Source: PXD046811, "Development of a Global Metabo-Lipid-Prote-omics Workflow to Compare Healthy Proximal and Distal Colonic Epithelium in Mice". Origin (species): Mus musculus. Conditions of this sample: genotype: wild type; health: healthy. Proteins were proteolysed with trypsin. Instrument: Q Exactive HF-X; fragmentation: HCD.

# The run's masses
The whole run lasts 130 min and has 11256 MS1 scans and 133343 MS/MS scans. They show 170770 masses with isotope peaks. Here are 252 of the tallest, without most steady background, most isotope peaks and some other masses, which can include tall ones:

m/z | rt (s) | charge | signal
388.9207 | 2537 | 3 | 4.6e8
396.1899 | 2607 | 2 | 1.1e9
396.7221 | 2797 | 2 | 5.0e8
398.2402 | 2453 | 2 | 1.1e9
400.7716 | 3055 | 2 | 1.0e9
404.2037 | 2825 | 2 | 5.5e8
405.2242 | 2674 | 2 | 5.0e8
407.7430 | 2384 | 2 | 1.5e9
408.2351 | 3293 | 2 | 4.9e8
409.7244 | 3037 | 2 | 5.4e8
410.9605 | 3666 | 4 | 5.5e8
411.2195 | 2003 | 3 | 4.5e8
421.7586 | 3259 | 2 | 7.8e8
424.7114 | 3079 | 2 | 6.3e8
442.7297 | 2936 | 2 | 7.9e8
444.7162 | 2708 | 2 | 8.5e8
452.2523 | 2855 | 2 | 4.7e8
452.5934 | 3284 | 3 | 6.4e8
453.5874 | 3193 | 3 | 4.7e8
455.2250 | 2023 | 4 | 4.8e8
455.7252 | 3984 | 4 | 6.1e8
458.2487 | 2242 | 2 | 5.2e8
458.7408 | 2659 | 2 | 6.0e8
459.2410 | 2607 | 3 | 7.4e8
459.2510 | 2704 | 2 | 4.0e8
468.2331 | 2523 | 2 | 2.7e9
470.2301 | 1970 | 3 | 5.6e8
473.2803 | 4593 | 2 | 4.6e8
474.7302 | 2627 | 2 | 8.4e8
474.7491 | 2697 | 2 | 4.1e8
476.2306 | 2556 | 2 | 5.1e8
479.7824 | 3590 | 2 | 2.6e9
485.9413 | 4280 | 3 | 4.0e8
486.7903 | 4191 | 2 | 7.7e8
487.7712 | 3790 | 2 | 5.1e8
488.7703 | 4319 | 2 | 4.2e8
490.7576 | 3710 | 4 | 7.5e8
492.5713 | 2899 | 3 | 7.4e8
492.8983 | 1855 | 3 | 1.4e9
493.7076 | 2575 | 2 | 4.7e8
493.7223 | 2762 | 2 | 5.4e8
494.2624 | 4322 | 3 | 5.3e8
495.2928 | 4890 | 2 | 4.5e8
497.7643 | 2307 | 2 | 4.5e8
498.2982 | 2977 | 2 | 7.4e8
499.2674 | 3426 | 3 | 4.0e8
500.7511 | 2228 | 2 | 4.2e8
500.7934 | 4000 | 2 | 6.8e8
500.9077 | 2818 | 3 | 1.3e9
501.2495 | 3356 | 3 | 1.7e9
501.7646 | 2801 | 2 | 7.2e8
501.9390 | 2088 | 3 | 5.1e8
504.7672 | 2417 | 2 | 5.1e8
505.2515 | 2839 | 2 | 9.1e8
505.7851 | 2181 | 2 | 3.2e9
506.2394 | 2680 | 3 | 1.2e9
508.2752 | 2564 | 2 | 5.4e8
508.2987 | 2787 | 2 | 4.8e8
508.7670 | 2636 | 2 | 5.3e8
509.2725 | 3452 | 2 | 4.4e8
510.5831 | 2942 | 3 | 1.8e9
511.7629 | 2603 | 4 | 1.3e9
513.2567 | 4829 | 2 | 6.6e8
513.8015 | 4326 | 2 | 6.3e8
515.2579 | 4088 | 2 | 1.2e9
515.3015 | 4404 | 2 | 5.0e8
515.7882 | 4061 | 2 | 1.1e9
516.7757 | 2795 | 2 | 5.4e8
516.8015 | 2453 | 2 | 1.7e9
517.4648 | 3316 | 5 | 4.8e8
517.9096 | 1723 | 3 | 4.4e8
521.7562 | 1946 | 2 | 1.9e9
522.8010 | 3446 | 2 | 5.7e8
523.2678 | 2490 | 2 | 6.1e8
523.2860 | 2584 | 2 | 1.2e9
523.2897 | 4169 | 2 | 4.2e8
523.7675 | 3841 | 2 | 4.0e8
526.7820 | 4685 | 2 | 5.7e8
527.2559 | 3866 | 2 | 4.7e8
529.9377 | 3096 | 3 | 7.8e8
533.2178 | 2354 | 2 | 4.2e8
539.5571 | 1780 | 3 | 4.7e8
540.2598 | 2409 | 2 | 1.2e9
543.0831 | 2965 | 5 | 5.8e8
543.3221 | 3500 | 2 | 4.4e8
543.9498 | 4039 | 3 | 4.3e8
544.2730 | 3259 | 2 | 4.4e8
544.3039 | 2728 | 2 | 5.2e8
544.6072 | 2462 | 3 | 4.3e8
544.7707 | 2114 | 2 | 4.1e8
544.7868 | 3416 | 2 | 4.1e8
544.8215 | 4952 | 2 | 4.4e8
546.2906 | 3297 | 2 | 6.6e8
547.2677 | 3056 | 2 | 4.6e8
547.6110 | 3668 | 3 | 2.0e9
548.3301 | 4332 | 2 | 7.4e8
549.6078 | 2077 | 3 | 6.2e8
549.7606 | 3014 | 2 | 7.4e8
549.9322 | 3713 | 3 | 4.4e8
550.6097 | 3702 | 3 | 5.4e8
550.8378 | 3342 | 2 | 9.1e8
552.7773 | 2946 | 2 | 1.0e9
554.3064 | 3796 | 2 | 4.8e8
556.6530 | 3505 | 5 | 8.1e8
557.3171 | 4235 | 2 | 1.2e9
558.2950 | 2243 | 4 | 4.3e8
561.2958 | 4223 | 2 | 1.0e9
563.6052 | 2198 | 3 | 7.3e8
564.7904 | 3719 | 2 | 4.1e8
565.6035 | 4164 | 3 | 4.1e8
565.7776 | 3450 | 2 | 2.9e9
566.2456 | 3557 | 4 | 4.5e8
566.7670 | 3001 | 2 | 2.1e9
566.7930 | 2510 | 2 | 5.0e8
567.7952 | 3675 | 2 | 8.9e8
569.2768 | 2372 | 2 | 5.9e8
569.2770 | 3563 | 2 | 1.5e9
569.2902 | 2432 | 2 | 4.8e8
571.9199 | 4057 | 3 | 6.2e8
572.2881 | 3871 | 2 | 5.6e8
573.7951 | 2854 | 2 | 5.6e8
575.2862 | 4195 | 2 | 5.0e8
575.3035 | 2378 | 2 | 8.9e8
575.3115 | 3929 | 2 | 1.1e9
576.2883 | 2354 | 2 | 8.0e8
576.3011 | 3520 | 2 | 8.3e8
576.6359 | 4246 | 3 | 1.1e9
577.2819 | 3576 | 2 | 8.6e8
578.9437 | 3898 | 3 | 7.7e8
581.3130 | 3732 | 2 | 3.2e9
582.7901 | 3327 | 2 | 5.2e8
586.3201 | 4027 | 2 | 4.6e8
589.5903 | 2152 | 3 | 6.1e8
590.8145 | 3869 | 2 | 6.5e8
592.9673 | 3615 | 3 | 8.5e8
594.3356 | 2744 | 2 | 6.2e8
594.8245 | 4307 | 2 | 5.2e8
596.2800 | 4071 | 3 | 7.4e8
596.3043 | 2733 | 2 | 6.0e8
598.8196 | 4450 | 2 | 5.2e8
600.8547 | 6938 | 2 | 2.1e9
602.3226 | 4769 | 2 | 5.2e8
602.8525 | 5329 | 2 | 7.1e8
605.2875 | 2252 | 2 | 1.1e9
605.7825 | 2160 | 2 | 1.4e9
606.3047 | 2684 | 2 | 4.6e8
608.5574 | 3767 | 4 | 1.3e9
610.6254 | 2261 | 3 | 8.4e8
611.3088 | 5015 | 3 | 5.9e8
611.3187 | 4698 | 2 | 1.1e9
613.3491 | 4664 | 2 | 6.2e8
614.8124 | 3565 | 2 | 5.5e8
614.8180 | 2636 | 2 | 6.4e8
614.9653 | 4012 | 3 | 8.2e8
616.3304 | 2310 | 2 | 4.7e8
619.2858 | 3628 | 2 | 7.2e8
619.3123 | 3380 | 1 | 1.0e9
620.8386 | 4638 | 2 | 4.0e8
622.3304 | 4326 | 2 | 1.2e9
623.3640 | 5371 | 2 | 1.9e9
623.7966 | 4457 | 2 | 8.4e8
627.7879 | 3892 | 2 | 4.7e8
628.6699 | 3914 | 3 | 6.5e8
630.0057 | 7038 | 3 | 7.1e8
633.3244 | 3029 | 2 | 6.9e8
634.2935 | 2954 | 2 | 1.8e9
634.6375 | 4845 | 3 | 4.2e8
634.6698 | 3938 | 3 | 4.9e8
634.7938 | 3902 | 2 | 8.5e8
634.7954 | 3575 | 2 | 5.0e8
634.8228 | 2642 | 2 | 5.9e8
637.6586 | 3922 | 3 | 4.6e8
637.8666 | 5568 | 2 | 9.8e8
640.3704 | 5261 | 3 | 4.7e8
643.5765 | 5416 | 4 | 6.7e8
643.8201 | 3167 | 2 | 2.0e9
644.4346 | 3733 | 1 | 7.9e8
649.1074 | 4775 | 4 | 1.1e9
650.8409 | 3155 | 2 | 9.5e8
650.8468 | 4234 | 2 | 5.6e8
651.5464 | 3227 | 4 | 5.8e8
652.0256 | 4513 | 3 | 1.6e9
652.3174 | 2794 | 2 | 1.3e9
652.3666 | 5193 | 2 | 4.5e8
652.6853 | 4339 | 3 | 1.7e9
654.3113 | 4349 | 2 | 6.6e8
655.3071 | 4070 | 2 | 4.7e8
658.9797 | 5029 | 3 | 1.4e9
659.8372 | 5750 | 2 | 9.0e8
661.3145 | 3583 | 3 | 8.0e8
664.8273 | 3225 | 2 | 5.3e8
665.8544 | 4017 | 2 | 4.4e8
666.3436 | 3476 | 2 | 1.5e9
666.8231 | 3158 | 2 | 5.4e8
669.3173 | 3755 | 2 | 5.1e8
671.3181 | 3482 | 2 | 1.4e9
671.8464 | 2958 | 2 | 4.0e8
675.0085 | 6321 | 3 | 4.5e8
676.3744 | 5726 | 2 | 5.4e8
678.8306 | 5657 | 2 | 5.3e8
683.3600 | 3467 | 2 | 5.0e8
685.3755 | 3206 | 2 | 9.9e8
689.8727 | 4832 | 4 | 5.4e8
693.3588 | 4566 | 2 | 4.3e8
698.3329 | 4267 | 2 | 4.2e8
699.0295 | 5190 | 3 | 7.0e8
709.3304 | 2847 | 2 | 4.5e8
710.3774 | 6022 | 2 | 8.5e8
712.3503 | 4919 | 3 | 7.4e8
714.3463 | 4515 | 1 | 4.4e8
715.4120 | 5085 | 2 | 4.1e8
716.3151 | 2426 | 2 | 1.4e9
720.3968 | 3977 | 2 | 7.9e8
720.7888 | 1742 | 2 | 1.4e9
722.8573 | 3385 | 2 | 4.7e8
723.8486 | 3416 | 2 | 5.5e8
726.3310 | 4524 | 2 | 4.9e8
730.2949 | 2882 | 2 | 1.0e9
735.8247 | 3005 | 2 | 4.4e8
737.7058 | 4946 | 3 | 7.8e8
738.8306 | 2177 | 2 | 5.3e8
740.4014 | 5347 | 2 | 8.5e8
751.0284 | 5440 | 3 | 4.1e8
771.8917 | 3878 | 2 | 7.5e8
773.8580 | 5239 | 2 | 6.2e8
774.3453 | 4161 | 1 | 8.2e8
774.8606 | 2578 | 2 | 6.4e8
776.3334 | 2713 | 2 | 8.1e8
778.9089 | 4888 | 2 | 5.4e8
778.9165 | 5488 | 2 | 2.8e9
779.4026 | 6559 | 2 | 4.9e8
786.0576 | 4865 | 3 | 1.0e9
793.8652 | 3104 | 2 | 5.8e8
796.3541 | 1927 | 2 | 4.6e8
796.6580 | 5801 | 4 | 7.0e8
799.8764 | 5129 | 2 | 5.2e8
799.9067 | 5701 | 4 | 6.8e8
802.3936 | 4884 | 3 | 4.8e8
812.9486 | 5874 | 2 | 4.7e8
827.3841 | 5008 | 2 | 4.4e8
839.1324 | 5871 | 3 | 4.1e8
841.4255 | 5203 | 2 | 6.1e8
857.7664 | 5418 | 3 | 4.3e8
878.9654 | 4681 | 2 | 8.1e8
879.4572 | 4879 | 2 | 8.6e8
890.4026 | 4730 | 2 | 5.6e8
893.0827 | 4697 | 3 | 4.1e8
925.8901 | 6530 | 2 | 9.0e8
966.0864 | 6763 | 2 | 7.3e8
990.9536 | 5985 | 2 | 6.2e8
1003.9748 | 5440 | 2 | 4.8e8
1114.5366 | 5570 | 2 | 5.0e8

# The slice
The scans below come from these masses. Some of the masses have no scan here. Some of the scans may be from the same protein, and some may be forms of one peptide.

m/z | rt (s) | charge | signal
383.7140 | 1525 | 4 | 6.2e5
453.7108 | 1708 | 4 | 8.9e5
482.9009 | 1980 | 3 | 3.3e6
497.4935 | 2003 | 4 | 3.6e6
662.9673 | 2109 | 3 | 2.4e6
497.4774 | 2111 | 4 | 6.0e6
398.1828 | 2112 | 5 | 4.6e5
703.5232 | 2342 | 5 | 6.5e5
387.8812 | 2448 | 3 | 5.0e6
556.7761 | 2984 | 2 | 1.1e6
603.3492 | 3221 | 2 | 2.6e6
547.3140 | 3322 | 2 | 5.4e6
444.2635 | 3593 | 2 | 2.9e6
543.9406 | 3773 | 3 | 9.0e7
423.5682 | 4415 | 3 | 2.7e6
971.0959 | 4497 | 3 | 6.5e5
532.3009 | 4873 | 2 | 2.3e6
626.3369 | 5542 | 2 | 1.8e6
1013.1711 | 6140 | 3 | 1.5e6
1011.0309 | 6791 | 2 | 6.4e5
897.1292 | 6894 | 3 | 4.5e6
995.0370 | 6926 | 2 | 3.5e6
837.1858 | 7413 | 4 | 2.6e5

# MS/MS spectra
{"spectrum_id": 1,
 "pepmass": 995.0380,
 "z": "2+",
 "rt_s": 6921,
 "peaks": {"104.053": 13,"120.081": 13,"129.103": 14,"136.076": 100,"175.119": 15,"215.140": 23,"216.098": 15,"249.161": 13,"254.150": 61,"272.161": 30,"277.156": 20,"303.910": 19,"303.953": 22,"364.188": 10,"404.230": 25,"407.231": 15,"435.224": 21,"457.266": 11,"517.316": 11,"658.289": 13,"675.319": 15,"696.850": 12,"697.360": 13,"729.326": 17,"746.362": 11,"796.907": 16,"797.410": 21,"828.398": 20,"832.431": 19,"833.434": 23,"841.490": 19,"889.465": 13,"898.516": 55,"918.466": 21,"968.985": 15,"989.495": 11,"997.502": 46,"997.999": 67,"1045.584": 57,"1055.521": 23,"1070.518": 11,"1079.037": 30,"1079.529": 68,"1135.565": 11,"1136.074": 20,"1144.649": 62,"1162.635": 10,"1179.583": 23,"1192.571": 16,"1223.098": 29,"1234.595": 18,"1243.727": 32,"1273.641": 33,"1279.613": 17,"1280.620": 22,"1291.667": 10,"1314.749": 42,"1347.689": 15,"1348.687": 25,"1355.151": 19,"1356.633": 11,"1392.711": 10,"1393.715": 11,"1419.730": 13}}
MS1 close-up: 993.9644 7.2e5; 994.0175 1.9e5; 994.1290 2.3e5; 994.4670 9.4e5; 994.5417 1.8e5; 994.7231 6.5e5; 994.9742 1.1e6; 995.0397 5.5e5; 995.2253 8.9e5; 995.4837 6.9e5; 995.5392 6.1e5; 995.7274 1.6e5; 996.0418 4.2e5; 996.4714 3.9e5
Annotation:
104.053  imm. M
120.081  imm. F
129.103  y1-H2O
404.230  y3
517.316  y4
658.289  b6-NH3
675.319  b6
729.326  b7-NH3
746.362  b7
828.398  b8-NH3
841.490  y7
898.516  y8
1045.584  y9
1144.649  y10
1243.727  y11
1314.749  y12
Peptide: MTNTNLAVVFGPNLLWAK (prob. 0.90)

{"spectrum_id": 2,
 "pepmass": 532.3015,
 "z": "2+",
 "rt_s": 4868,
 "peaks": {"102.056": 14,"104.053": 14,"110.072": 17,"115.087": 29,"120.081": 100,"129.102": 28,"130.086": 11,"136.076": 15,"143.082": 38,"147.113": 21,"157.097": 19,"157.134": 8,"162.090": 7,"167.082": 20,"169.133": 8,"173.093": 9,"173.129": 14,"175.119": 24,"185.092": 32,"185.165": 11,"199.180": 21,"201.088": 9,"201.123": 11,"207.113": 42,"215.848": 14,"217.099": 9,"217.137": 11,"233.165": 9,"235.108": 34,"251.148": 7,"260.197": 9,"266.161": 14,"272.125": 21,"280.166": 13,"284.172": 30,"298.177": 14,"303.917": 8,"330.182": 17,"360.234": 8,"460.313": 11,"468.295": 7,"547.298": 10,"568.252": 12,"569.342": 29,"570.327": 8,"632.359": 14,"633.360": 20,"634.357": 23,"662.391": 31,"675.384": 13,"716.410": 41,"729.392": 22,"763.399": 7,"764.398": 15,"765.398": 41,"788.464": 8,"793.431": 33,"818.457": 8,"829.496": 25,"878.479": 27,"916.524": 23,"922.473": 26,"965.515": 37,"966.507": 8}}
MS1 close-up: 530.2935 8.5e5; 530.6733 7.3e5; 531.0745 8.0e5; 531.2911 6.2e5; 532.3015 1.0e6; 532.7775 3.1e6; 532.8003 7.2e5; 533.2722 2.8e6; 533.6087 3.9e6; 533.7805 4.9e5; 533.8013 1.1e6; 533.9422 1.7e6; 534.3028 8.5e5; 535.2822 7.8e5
Annotation:
110.072  imm. H
120.081  imm. F
129.102  y1-H2O
130.086  y1-NH3
147.113  y1
207.113  a2
217.099  b2-H2O
235.108  b2
266.161  y2-H2O
284.172  y2
330.182  b3-H2O
468.295  y4
569.342  y5
716.410  y6
829.496  y7
916.524  y8
Peptide: FSLFTAIHK (prob. 0.99)
Apparently also in the isolation window: AAEMMASLLK [z=2] - b2 143.082, y2 260.197, b3 272.125, y4 460.313, y6 662.391, y7 793.431, y8 922.473

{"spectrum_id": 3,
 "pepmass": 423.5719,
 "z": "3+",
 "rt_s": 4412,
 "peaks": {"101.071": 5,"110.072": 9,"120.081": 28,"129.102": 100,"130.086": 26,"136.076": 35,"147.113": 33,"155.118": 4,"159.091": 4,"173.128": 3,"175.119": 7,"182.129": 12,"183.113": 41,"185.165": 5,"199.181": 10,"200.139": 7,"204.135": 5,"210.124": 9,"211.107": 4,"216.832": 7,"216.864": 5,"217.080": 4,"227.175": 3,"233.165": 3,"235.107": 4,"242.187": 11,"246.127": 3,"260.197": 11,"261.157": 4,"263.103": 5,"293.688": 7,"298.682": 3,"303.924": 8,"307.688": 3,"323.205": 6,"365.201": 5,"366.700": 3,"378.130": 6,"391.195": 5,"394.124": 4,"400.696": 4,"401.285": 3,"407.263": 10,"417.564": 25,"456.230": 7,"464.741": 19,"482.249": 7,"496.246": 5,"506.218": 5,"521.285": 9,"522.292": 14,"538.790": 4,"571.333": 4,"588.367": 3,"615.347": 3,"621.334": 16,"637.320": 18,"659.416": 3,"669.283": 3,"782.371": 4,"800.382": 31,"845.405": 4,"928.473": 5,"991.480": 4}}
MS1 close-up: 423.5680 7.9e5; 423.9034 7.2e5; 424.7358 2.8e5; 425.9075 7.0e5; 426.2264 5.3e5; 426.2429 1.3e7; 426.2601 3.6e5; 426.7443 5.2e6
Annotation:
101.071  a1
120.081  imm. F
129.102  y1-H2O
130.086  y1-NH3
136.076  imm. Y
147.113  y1
200.139  a2
204.135  y3++
210.124  b2-H2O
211.107  b2-NH3
233.165  internal FL-CO
235.107  internal DF-CO
242.187  y2-H2O
260.197  y2
261.157  internal FL
263.103  internal DF
307.688  b5-H2O++
323.205  b3-H2O
365.201  b6-H2O++
378.130  internal DDF
394.124  internal YDD
400.696  y6++
407.263  y3
417.564  p-H2O+++
456.230  y7-NH3++
464.741  y7++
496.246  b8-H2O++
521.285  y8++
522.292  y4
615.347  b5-NH3
637.320  y5
782.371  y6-H2O
800.382  y6
845.405  b7-NH3
928.473  y7
991.480  b8-H2O
Peptide: QVLKYDDFLK (prob. 0.90)

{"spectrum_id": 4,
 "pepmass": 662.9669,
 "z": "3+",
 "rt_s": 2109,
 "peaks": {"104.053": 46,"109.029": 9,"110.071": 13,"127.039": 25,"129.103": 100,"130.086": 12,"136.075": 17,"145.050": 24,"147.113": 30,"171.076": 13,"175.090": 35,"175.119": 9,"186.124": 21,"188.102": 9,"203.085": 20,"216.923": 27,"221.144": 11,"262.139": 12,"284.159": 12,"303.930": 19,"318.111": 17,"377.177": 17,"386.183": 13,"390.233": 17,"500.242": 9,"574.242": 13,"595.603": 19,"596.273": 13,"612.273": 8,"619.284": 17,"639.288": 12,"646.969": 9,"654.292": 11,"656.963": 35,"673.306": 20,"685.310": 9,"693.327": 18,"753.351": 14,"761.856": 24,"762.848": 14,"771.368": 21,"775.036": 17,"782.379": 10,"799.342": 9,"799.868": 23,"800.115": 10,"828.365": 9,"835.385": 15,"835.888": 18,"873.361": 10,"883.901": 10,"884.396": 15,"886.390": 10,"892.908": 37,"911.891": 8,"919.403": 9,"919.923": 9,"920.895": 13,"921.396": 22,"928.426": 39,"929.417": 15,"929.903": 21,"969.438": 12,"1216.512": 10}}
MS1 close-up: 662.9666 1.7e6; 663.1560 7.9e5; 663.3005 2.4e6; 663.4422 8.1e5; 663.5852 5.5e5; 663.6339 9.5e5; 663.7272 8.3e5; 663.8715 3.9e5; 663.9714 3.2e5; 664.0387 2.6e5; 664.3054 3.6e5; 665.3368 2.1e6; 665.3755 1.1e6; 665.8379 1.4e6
Annotation:
104.053  imm. M
110.071  imm. H
129.103  y1-H2O
130.086  y1-NH3
147.113  y1
175.090  a2
203.085  b2
262.139  y2
318.111  b3
377.177  y6-H2O++
386.183  y6++
390.233  y3
500.242  y8++
595.603  y14+++
619.284  y15+++
656.963  p-H2O+++
693.327  y11++
753.351  y6-H2O
761.856  y12++
771.368  y6
799.342  b13++
835.385  y13++
835.888  y13++ M+1
883.901  y14-H2O++
884.396  y14-NH3++
886.390  y7
892.908  y14++
911.891  b15-H2O++
919.923  y15-NH3++
920.895  b15++
921.396  b15++ M+1
928.426  y15++
1216.512  b10
Peptide: MADFHKEELDEHDKDK (prob. 0.99)

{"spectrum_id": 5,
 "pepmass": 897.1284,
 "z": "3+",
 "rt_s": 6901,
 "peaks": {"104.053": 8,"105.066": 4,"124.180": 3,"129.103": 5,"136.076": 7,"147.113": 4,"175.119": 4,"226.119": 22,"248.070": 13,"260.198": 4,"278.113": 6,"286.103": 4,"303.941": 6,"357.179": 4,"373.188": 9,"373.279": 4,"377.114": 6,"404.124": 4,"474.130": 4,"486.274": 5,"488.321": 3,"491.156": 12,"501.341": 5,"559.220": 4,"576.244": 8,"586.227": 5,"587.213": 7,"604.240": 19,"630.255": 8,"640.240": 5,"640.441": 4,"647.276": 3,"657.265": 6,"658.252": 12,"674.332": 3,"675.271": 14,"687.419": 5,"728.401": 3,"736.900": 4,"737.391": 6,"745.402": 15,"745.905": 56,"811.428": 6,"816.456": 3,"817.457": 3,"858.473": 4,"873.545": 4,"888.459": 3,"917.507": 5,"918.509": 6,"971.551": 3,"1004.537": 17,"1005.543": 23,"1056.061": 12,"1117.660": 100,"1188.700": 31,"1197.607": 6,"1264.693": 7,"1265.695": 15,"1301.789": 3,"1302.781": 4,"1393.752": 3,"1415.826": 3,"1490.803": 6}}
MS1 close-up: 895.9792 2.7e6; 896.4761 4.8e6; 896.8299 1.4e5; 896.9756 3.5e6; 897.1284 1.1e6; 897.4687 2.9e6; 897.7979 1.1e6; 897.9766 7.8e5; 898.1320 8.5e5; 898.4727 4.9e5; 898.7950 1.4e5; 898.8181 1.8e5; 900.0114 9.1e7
Annotation:
104.053  imm. M
129.103  y1-H2O
136.076  imm. Y
147.113  y1
260.198  y2
278.113  b2
373.279  y3
640.441  y6
873.545  y8-NH3
1056.061  y18++
Peptide: YNMGLPVDFDQYNELHLPAVILK (prob. 0.90)
Apparently also in the isolation window: SC(cam)ENLAPFSTALQLLK [z=2] - b2 248.070, b3 377.114, b4 491.156, y4 501.341, b5 604.240, y10 1117.660, y11 1188.700, y12 1301.789, y13 1415.826

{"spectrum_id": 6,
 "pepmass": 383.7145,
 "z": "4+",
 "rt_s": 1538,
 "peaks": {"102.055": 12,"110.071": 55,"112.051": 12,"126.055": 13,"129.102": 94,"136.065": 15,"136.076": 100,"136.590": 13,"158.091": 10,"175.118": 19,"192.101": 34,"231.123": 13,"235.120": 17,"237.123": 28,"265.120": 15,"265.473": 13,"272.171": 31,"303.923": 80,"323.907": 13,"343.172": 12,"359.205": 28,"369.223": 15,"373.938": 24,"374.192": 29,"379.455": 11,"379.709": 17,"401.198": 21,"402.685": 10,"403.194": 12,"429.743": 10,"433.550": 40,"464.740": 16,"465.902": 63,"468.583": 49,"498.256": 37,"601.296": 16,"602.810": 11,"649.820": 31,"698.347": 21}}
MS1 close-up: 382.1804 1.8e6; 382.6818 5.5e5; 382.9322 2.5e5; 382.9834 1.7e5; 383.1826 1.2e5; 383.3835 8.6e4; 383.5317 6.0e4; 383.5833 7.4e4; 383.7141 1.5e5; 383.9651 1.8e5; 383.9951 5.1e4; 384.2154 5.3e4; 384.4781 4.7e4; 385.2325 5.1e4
Annotation:
102.055  imm. E
110.071  imm. H
136.590  y2++
158.091  y1-NH3
175.118  y1
272.171  y2
359.205  y3
379.455  p-NH3++++
379.709  p-NH3++++ M+1
429.743  y7++
468.583  y12+++
Peptide: KHGLTHEELKSPR (prob. 0.90)

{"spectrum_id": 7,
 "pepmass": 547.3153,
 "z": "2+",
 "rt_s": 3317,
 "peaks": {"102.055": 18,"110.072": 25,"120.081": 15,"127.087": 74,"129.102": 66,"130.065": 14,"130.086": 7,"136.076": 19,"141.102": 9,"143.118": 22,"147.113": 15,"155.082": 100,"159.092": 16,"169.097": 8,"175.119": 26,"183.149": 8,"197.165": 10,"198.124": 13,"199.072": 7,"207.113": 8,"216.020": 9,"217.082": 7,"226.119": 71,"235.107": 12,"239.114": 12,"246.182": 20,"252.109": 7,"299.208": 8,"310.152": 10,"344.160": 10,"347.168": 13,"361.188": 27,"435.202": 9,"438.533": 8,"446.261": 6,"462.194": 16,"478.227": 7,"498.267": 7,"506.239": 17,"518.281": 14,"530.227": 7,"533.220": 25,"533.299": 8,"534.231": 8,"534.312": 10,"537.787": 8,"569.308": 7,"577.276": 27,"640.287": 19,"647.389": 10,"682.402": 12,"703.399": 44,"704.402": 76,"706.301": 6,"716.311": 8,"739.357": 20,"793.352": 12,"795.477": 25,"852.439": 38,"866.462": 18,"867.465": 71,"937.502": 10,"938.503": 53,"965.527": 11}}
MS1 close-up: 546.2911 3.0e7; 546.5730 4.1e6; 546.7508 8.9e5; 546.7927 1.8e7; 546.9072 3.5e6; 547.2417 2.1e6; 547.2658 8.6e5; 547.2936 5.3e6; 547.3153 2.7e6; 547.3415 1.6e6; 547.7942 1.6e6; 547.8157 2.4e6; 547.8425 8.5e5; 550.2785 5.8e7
Annotation:
120.081  imm. F
175.119  y1
640.287  y5
739.357  y6
852.439  y7
965.527  y8
Peptide: KIIVFSAC(cam)R (prob. 0.90)
Apparently also in the isolation window: GPAYGLSAEVK [z=2] - y1 147.113, b2 155.082, b3 226.119, y2 246.182, y4 446.261, y7 703.399, y8 866.462, y9 937.502

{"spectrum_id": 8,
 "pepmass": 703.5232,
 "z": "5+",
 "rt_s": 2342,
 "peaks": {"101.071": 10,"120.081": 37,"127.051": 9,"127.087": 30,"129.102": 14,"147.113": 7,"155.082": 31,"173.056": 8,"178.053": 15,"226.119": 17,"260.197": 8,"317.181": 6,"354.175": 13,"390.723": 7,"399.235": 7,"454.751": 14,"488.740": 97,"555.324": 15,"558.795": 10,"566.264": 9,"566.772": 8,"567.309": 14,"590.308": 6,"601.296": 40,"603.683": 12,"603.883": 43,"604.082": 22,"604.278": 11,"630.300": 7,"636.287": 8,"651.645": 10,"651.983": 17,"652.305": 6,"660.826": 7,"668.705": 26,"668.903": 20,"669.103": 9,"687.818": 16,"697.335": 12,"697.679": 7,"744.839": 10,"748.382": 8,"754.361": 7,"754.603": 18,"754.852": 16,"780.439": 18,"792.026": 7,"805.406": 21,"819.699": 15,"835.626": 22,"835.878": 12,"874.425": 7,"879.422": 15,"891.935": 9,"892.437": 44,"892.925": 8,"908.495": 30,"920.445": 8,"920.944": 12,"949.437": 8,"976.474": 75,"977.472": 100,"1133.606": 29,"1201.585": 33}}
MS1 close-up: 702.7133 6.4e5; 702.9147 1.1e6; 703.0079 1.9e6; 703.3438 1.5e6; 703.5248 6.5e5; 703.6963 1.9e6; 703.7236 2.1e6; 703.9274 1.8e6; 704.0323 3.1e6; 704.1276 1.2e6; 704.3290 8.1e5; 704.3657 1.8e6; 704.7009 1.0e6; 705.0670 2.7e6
Annotation:
101.071  imm. Q
120.081  imm. F
129.102  y1-H2O
147.113  y1
260.197  y2
354.175  b10+++
566.264  b11++
590.308  y5
630.300  b13++
687.818  b14++
744.839  b15++
748.382  y7
754.361  y14-H2O++
754.852  y14-NH3++
792.026  b23+++
805.406  y8
874.425  y9-H2O
892.437  y9
920.944  y17++
949.437  y18++
Peptide: SSSKDSRPSQAAGDNQGDEAKEQTFSGGTSQDIK (prob. 0.90)
Apparently also in the isolation window: KIGQQPQQPGAPPQQDYTK [z=3] - b5 555.324, b7 780.439, y7 879.422, b8 908.495, y8 976.474, b11 1133.606, y11 1201.585

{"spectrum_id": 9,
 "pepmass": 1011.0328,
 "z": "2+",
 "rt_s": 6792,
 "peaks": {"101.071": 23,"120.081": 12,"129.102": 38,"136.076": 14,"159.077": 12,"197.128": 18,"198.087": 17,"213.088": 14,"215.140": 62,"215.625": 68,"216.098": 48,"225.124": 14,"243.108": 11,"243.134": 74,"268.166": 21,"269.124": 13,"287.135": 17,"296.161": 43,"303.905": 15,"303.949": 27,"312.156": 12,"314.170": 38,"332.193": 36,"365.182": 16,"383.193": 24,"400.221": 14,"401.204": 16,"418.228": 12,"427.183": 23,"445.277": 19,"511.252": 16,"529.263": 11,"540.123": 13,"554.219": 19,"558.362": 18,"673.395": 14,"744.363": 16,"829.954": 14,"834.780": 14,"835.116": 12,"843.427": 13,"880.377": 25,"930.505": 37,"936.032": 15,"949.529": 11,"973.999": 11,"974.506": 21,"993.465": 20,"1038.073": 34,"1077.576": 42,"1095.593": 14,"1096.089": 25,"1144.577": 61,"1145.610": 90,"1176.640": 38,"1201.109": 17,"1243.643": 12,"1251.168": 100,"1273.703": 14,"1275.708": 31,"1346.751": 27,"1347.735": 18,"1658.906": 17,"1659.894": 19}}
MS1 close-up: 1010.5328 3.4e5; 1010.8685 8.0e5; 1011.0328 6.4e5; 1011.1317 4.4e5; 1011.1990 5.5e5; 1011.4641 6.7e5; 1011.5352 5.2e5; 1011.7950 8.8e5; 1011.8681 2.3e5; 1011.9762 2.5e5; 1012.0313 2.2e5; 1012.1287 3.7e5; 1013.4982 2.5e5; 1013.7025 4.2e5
Annotation: none
Peptide: not identified

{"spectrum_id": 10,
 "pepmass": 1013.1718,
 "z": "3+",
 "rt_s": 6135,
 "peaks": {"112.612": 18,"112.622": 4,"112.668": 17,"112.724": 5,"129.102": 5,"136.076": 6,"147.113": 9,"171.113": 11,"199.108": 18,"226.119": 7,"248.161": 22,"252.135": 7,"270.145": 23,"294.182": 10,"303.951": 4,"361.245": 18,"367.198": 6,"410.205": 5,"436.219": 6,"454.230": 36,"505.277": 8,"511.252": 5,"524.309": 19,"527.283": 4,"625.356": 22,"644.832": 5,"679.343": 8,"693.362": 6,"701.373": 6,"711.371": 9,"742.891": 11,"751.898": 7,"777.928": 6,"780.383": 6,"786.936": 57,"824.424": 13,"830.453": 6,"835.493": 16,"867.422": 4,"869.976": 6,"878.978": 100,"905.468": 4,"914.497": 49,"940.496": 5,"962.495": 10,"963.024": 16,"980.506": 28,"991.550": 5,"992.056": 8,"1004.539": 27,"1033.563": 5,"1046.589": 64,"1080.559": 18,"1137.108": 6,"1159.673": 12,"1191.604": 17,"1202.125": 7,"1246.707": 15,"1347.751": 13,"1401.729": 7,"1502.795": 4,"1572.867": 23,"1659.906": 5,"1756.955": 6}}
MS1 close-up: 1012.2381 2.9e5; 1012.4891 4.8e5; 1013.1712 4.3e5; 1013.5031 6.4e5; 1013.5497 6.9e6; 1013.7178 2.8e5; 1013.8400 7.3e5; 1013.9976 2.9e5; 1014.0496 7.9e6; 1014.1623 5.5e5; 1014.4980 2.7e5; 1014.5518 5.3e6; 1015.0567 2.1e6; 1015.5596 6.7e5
Annotation:
129.102  y1-H2O
147.113  y1
294.182  y2
454.230  y7++
1080.559  y19++
1137.108  y20++
Peptide: SSSTSWELPLVAVC(cam)QVTSTPNKQENFK (prob. 0.60)
Apparently also in the isolation window: TPAPSPQTSLPNPITYLTK [z=2] - b2 199.108, y2 248.161, b3 270.145, y3 361.245, b4 367.198, y4 524.309, y5 625.356, b7 679.343, y7 835.493, b9 867.422, b10 980.506, y9 1046.589, y10 1159.673, b12 1191.604, y11 1246.707, y12 1347.751, b15 1502.795, y14 1572.867, y15 1659.906, y16 1756.955

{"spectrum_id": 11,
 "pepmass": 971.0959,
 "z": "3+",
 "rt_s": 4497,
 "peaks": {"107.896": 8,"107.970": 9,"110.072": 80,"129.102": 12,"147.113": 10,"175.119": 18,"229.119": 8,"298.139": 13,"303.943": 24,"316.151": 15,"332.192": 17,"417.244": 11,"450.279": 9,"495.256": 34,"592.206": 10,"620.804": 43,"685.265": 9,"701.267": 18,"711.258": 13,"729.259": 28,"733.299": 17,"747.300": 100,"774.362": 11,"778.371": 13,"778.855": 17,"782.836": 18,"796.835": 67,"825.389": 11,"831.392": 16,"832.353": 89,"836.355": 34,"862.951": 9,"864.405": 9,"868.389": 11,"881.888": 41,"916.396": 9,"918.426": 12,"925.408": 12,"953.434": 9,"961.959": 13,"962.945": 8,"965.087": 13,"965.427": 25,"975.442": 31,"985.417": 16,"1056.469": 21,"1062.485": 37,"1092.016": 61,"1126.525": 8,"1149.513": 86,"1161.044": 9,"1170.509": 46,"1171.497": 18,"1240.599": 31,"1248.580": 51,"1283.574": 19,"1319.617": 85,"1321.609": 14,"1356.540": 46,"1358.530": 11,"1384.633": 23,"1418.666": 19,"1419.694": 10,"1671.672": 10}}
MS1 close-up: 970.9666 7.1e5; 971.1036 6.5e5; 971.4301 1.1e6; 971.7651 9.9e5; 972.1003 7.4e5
Annotation:
110.072  imm. H
175.119  y1
229.119  internal DL
417.244  y3
592.206  b5
701.267  a6
711.258  b6-H2O
729.259  b6
747.300  b12++
774.362  y6
778.371  y15++
796.835  b13++
831.392  y7
832.353  b14++
881.888  b15++
916.396  b16-H2O++
918.426  y8
925.408  b16++
965.087  p-H2O+++
965.427  p-NH3+++
975.442  y9
1062.485  y10
1092.016  y20++
1149.513  y11
1248.580  y12
1319.617  y13
1356.540  b11
1384.633  y25++
1418.666  y14
Peptide: C(pyrocam)FAETHPEC(cam)LQHVAVSSGSGQNDLER (prob. 0.85)

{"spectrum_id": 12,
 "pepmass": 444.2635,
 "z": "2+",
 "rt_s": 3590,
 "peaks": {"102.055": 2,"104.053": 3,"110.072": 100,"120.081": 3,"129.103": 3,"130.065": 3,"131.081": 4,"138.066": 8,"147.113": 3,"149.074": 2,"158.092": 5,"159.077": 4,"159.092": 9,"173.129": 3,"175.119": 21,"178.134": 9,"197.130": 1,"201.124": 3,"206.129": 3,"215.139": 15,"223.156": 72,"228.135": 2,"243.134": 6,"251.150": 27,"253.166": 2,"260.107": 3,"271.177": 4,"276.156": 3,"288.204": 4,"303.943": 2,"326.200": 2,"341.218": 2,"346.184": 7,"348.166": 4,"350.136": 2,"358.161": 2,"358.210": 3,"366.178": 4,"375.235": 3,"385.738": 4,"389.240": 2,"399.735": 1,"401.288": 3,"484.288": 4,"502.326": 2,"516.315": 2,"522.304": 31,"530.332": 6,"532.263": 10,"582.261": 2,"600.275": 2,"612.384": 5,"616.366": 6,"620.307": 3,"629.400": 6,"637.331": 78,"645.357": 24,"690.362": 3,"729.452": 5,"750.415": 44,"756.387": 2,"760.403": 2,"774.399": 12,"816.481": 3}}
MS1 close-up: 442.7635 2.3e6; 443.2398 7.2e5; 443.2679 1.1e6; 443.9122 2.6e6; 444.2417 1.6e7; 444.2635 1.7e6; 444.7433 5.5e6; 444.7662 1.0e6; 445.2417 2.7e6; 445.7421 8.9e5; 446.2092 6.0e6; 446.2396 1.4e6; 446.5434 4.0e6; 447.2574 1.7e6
Annotation:
102.055  imm. E
129.103  y1-H2O
131.081  a2
147.113  y1
159.077  b2
276.156  y2
389.240  y3
502.326  y4
616.366  y5
729.452  y6
816.481  y7
Peptide: ASLNLIEK (prob. 0.90)

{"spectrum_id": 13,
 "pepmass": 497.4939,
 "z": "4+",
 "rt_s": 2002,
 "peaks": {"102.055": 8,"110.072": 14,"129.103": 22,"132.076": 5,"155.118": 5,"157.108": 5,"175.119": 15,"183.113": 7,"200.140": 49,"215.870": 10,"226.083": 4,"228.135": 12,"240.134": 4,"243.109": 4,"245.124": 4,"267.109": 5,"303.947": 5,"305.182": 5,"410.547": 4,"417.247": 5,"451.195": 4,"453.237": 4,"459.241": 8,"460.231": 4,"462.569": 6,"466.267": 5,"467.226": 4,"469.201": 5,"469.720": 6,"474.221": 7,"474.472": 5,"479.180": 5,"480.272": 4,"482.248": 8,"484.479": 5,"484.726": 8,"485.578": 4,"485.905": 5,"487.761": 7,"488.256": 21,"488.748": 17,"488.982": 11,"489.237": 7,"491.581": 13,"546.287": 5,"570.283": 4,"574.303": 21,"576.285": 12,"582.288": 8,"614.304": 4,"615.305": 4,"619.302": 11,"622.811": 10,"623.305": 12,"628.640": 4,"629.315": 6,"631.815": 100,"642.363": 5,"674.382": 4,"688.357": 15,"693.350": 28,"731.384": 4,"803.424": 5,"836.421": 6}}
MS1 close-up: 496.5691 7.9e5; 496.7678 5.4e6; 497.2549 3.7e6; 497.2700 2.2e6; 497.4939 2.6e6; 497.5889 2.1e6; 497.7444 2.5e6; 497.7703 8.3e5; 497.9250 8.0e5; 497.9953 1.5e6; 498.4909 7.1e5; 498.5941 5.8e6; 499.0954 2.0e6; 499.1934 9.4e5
Annotation:
102.055  imm. E
110.072  imm. H
129.103  y1-H2O
226.083  b2-NH3
243.109  b2
305.182  y3
410.547  y11+++
582.288  y15+++
642.363  y6
Peptide: NQEEEKSGKWESLHTGK (prob. 0.90)

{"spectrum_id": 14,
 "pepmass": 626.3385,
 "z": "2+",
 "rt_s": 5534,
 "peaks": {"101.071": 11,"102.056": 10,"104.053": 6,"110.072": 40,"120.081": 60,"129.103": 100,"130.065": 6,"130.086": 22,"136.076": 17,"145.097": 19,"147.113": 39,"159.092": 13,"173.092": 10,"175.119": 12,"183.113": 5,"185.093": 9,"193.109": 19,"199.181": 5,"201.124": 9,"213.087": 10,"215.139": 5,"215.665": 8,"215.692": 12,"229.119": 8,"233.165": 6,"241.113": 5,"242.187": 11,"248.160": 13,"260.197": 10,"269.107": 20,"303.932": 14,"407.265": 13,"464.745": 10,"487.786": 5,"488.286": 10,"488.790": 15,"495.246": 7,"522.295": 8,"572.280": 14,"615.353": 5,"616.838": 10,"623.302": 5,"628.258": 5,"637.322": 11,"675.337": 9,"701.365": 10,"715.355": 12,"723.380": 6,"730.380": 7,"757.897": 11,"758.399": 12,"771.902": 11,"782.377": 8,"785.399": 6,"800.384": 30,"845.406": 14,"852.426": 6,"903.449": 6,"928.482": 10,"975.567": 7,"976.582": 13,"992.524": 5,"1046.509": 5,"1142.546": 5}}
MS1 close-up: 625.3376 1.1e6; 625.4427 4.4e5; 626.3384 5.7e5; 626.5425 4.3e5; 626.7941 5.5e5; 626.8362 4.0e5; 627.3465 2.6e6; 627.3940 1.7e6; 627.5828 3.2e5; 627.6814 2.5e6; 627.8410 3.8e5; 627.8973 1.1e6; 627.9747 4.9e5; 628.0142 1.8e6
Relative to scan 3, the neutral mass is about 17.03 Da lighter. Shared peaks include that scan's y1, y2, y3, y4, y5, y6, y7 and y7++.
Annotation:
101.071  imm. Q
120.081  imm. F
129.103  y1-H2O
130.086  y1-NH3
136.076  imm. Y
147.113  y1
183.113  a2
242.187  y2-H2O
260.197  y2
407.265  y3
464.745  y7++
522.295  y4
615.353  b5
637.322  y5
730.380  b6
782.377  y6-H2O
800.384  y6
845.406  b7
928.482  y7
Peptide: (pyro)-QVLKYDDFLK (prob. 0.99)

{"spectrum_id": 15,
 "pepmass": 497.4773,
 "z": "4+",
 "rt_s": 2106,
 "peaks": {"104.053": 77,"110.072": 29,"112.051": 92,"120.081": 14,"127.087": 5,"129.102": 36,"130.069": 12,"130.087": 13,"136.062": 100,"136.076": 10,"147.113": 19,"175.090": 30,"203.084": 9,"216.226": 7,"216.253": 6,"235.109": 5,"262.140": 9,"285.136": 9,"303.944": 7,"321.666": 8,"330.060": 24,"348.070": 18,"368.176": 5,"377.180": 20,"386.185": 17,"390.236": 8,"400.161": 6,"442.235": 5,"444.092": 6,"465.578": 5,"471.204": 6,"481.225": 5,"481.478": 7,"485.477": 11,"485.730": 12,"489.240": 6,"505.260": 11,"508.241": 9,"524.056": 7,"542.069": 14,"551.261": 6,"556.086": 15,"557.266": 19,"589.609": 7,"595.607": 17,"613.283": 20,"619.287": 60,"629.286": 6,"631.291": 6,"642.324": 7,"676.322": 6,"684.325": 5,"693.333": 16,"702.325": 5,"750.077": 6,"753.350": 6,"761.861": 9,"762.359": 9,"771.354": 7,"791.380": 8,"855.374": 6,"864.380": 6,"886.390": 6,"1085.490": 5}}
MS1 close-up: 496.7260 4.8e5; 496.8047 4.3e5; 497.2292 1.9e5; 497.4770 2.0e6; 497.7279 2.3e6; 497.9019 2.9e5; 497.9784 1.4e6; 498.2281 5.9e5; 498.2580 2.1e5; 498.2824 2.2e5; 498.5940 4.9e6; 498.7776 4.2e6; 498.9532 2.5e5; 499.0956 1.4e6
The same neutral mass as scan 4, at another charge and at about the same time. Recurring here: that scan's y3, y6, y6++, y7, y11++, y12++, y14+++ and y15+++.
Annotation:
104.053  imm. M
110.072  imm. H
120.081  imm. F
129.102  y1-H2O
130.087  y1-NH3
147.113  y1
175.090  a2
203.084  b2
262.140  y2
285.136  internal FH
321.666  y5++
377.180  y6-H2O++
386.185  y6++
390.236  y3
400.161  internal DFH
505.260  y4
508.241  y12+++
551.261  b9++
557.266  y13+++
595.607  y14+++
619.287  y15+++
629.286  y10++
642.324  y5
684.325  y11-H2O++
693.333  y11++
753.350  y6-H2O
761.861  y12++
762.359  y12++ M+1
771.354  y6
886.390  y7
Peptide: MADFHKEELDEHDKDK (prob. 0.99)

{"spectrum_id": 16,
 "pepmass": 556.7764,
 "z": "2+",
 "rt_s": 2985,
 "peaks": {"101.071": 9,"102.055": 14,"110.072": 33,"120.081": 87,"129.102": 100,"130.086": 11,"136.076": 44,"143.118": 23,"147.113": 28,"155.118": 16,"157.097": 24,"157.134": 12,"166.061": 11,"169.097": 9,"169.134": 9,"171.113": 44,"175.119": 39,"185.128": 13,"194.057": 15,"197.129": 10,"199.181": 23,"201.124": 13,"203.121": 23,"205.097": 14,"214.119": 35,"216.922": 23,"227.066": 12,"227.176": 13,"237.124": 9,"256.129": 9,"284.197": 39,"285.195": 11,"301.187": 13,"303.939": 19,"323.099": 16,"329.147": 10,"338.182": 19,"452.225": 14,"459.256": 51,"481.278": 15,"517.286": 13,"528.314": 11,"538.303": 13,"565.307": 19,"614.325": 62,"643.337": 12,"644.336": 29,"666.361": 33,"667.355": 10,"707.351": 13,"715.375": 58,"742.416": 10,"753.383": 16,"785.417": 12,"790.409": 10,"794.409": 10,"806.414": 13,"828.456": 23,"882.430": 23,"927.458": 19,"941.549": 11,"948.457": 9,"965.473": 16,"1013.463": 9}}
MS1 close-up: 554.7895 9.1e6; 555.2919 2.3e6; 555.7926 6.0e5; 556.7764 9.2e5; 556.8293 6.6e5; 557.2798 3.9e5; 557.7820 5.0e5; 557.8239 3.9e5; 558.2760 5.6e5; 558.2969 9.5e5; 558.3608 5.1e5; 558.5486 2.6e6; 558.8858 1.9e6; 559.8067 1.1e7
Annotation:
101.071  imm. Q
120.081  imm. F
136.076  imm. Y
175.119  y1
205.097  b2
338.182  y2
452.225  y3
565.307  y4
666.361  y5
794.409  y6
948.457  y8-NH3
965.473  y8
Peptide: FGNQTLNYR (prob. 0.99)
Apparently also in the isolation window: AVLIAGQPGTGK [z=2] - y1 147.113, b2 171.113, b3 284.197, y5 459.256, y7 644.336, y8 715.375, y9 828.456

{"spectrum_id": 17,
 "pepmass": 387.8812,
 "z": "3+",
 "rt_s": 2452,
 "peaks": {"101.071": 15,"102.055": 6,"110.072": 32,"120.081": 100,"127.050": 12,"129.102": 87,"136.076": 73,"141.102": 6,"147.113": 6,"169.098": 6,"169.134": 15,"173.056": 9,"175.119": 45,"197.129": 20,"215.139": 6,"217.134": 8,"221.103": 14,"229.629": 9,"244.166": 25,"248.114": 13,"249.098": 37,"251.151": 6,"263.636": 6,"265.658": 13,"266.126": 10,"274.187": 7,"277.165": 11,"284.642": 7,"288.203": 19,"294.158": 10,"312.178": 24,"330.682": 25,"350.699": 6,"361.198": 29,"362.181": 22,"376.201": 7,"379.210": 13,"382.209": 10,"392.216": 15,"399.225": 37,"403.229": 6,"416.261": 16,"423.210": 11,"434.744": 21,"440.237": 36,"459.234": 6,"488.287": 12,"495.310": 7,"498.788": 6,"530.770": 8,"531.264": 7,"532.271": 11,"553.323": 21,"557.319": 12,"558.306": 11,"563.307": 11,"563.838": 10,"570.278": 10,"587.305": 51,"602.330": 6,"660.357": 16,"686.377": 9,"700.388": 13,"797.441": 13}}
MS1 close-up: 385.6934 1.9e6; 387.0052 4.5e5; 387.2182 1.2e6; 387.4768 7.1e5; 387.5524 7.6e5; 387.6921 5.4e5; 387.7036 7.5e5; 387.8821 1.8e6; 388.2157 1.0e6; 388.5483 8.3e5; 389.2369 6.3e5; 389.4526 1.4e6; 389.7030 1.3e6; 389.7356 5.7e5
Annotation:
101.071  a1
110.072  imm. H
120.081  imm. F
169.134  internal PV-CO
175.119  y1
197.129  internal PV
229.629  b4-H2O++
248.114  b2-H2O
249.098  b2-NH3
251.151  internal HL
266.126  b2
294.158  y4++
312.178  y2
361.198  b3-H2O
362.181  b3-NH3
379.210  b3
382.209  p-NH3+++
392.216  y6++
423.210  y3-NH3
440.237  y3
459.234  b4-NH3
557.319  b5-H2O
558.306  b5-NH3
570.278  y4-NH3
587.305  y4
686.377  y5
Peptide: QHLPVFQHR (prob. 0.99)
Apparently also in the isolation window: YKAPFHQLR [z=3] - y2 288.203, y3 416.261, y4 553.323, y5 700.388, y6 797.441

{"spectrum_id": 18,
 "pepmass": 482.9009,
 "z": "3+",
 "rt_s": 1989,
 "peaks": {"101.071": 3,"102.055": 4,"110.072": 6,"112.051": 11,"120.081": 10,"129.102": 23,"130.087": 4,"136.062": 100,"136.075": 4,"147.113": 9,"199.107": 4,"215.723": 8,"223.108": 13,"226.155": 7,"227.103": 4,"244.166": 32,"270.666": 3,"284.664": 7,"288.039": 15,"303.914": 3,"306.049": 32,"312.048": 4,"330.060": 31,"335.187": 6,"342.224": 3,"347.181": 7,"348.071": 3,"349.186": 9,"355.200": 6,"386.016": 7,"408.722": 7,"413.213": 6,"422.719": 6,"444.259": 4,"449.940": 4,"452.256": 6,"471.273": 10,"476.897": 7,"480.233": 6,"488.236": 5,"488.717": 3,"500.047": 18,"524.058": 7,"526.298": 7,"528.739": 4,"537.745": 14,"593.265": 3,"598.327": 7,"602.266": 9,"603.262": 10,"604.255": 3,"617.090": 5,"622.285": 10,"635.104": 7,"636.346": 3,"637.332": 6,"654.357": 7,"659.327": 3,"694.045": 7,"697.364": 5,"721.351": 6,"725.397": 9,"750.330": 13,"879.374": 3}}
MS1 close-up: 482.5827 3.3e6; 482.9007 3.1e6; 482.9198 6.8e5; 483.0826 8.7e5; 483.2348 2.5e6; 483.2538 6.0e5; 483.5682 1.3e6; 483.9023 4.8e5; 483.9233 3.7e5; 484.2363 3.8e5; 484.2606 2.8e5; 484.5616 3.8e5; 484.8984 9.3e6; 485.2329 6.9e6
Annotation:
102.055  imm. E
120.081  imm. F
129.102  y1-H2O
130.087  y1-NH3
147.113  y1
226.155  y2-H2O
244.166  y2
284.664  b5++
342.224  b3
349.186  b6++
355.200  y3-H2O
422.719  b7++
476.897  p-H2O+++
480.233  b8++
488.236  y4
488.717  y8++
528.739  b9-H2O++
537.745  b9++
593.265  b10-H2O++
602.266  b10++
603.262  y5
697.364  b6
750.330  y6
879.374  y7
Peptide: GRKEPEFDDEPK (prob. 0.99)

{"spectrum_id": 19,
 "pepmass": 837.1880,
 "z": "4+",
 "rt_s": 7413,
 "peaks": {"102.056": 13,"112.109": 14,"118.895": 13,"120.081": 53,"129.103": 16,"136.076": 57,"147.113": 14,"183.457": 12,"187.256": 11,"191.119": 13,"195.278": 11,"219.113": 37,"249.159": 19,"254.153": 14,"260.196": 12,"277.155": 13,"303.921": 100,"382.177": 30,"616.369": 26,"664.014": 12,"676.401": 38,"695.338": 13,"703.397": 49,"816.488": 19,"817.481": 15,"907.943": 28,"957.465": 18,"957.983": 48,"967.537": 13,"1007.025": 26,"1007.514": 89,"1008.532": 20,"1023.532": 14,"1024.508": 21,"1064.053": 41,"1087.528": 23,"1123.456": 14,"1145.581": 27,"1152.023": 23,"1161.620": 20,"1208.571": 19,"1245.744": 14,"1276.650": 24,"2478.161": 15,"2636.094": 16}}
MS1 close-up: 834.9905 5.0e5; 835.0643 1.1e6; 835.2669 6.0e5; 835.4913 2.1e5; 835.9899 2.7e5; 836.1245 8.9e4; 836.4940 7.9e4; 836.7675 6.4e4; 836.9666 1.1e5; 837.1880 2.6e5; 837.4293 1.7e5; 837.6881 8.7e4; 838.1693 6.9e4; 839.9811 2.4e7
Annotation:
102.056  imm. E
120.081  imm. F
129.103  y1-H2O
147.113  y1
260.196  y2
616.369  y6
703.397  y7
816.488  y8
907.943  b17++
1008.532  y19++
1087.528  b9
1152.023  b21++
1208.571  b22++
Peptide: SKFPEHTIM(ox)AGNVVTGEMVEELILSGADIIK with an M+1 precursor (prob. 0.55); else SKFP(ox)EHTIMAGNVVTGEMVEELILSGADIIK with an M+1 precursor (prob. 0.30)

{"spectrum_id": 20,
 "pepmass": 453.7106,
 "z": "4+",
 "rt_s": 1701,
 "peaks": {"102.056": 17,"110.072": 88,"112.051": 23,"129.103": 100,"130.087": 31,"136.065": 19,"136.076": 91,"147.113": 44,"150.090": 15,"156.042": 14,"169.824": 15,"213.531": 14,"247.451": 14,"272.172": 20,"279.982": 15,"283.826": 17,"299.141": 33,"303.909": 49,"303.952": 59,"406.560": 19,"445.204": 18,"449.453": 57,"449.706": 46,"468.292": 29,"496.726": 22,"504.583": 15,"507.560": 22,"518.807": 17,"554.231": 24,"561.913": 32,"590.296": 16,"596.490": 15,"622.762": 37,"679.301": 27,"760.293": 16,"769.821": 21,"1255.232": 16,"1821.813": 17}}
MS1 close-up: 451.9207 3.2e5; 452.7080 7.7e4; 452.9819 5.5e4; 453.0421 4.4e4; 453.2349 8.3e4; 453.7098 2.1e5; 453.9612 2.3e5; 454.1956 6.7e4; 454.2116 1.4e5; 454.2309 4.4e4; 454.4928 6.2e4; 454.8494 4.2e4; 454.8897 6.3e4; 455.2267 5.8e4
Annotation:
102.056  imm. E
110.072  imm. H
129.103  y1-H2O
130.087  y1-NH3
136.076  imm. Y
147.113  y1
449.453  p-NH3++++
449.706  p-NH3++++ M+1
507.560  y13+++
554.231  y10++
561.913  y14+++
622.762  y11++
679.301  y12++
Peptide: KYYLHDDREGEGSDK (prob. 0.99)

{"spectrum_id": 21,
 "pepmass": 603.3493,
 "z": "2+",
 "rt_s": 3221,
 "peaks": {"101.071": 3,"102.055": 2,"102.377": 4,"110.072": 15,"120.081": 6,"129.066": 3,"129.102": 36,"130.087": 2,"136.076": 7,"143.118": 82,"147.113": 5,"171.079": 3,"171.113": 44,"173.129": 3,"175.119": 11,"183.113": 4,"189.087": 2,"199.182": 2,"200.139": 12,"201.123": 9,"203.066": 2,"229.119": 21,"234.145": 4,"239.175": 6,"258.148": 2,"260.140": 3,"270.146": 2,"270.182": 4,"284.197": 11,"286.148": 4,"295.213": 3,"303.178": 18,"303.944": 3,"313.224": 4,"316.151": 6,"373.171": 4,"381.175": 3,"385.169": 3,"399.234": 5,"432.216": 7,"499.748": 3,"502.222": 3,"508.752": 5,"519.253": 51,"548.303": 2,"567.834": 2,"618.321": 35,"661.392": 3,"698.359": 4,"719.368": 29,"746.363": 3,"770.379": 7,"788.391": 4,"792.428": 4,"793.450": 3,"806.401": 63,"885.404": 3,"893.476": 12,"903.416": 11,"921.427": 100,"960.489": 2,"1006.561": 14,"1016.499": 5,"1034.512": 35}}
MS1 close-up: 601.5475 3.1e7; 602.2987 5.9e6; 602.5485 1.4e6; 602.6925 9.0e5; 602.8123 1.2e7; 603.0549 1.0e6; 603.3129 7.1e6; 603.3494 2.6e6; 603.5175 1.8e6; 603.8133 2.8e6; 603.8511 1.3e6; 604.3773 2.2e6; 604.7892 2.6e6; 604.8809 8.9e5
Annotation:
129.102  y1-H2O
130.087  y1-NH3
147.113  y1
183.113  b2-NH3
200.139  b2
234.145  y2
295.213  b3-H2O
313.224  b3
548.303  y5
567.834  y10++
661.392  y6
792.428  y7
893.476  y8
1006.561  y9
Peptide: AKLTMLNTVSK (prob. 0.90)
Apparently also in the isolation window: GIIDSTVSEQR [z=2] - b2 171.113, y1 175.119, b3 284.197, y2 303.178, y4 519.253, y5 618.321, y6 719.368, y7 806.401, y8 921.427, y9 1034.512

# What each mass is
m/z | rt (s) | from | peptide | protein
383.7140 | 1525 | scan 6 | KHGLTHEELKSPR | Thrap3
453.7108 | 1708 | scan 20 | KYYLHDDREGEGSDK | Thrap3
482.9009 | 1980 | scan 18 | GRKEPEFDDEPK | Thrap3
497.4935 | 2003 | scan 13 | NQEEEKSGKWESLHTGK | Thrap3
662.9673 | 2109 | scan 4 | MADFHKEELDEHDKDK | Thrap3
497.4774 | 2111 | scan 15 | MADFHKEELDEHDKDK | Thrap3
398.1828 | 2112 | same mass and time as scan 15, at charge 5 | MADFHKEELDEHDKDK | Thrap3
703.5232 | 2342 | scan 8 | SSSKDSRPSQAAGDNQGDEAKEQTFSGGTSQDIK | Thrap3
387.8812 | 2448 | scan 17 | QHLPVFQHR | Nit1
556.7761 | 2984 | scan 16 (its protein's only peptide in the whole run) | FGNQTLNYR | Chn2 (rests on one peptide)
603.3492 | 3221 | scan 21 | AKLTMLNTVSK | Sh3gl1
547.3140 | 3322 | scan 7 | KIIVFSAC(cam)R | Arhgap1
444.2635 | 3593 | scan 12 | ASLNLIEK | Kpna2
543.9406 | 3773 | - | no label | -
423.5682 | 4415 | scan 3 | QVLKYDDFLK | Arhgap1
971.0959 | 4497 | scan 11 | C(pyrocam)FAETHPEC(cam)LQHVAVSSGSGQNDLER | Gmpr
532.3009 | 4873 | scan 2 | FSLFTAIHK | Gmpr2
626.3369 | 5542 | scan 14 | (pyro)-QVLKYDDFLK | Arhgap1
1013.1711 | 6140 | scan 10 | SSSTSWELPLVAVC(cam)QVTSTPNKQENFK (uncertain) | Nit1, if the peptide is right
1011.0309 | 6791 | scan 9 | no label | -
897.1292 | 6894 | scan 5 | YNMGLPVDFDQYNELHLPAVILK | Arhgap1
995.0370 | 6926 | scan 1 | MTNTNLAVVFGPNLLWAK | Arhgap1
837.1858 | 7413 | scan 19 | SKFPEHTIM(ox)AGNVVTGEMVEELILSGADIIK with an M+1 precursor (site uncertain) | Gmpr

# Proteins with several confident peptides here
- Scans 1, 3, 5, 7 and 14: 4 peptides of Rho GTPase-activating protein 1 (Arhgap1, Q5FWK3). These scans cover residues 84-92, 209-218, 297-319 and 387-404 of its 439 residues.
- Scans 4, 6, 8, 13, 15, 18 and 20: 6 peptides of Thyroid hormone receptor-associated protein 3 (Thrap3, Q569Z6). These scans cover residues 182-215, 419-434, 437-448, 460-476, 685-697 and 875-889 of its 951 residues.
- Scans 11 and 19: 2 peptides of GMP reductase 1 (Gmpr, Q9DCZ1). These scans cover residues 87-112 and 147-177 of its 345 residues.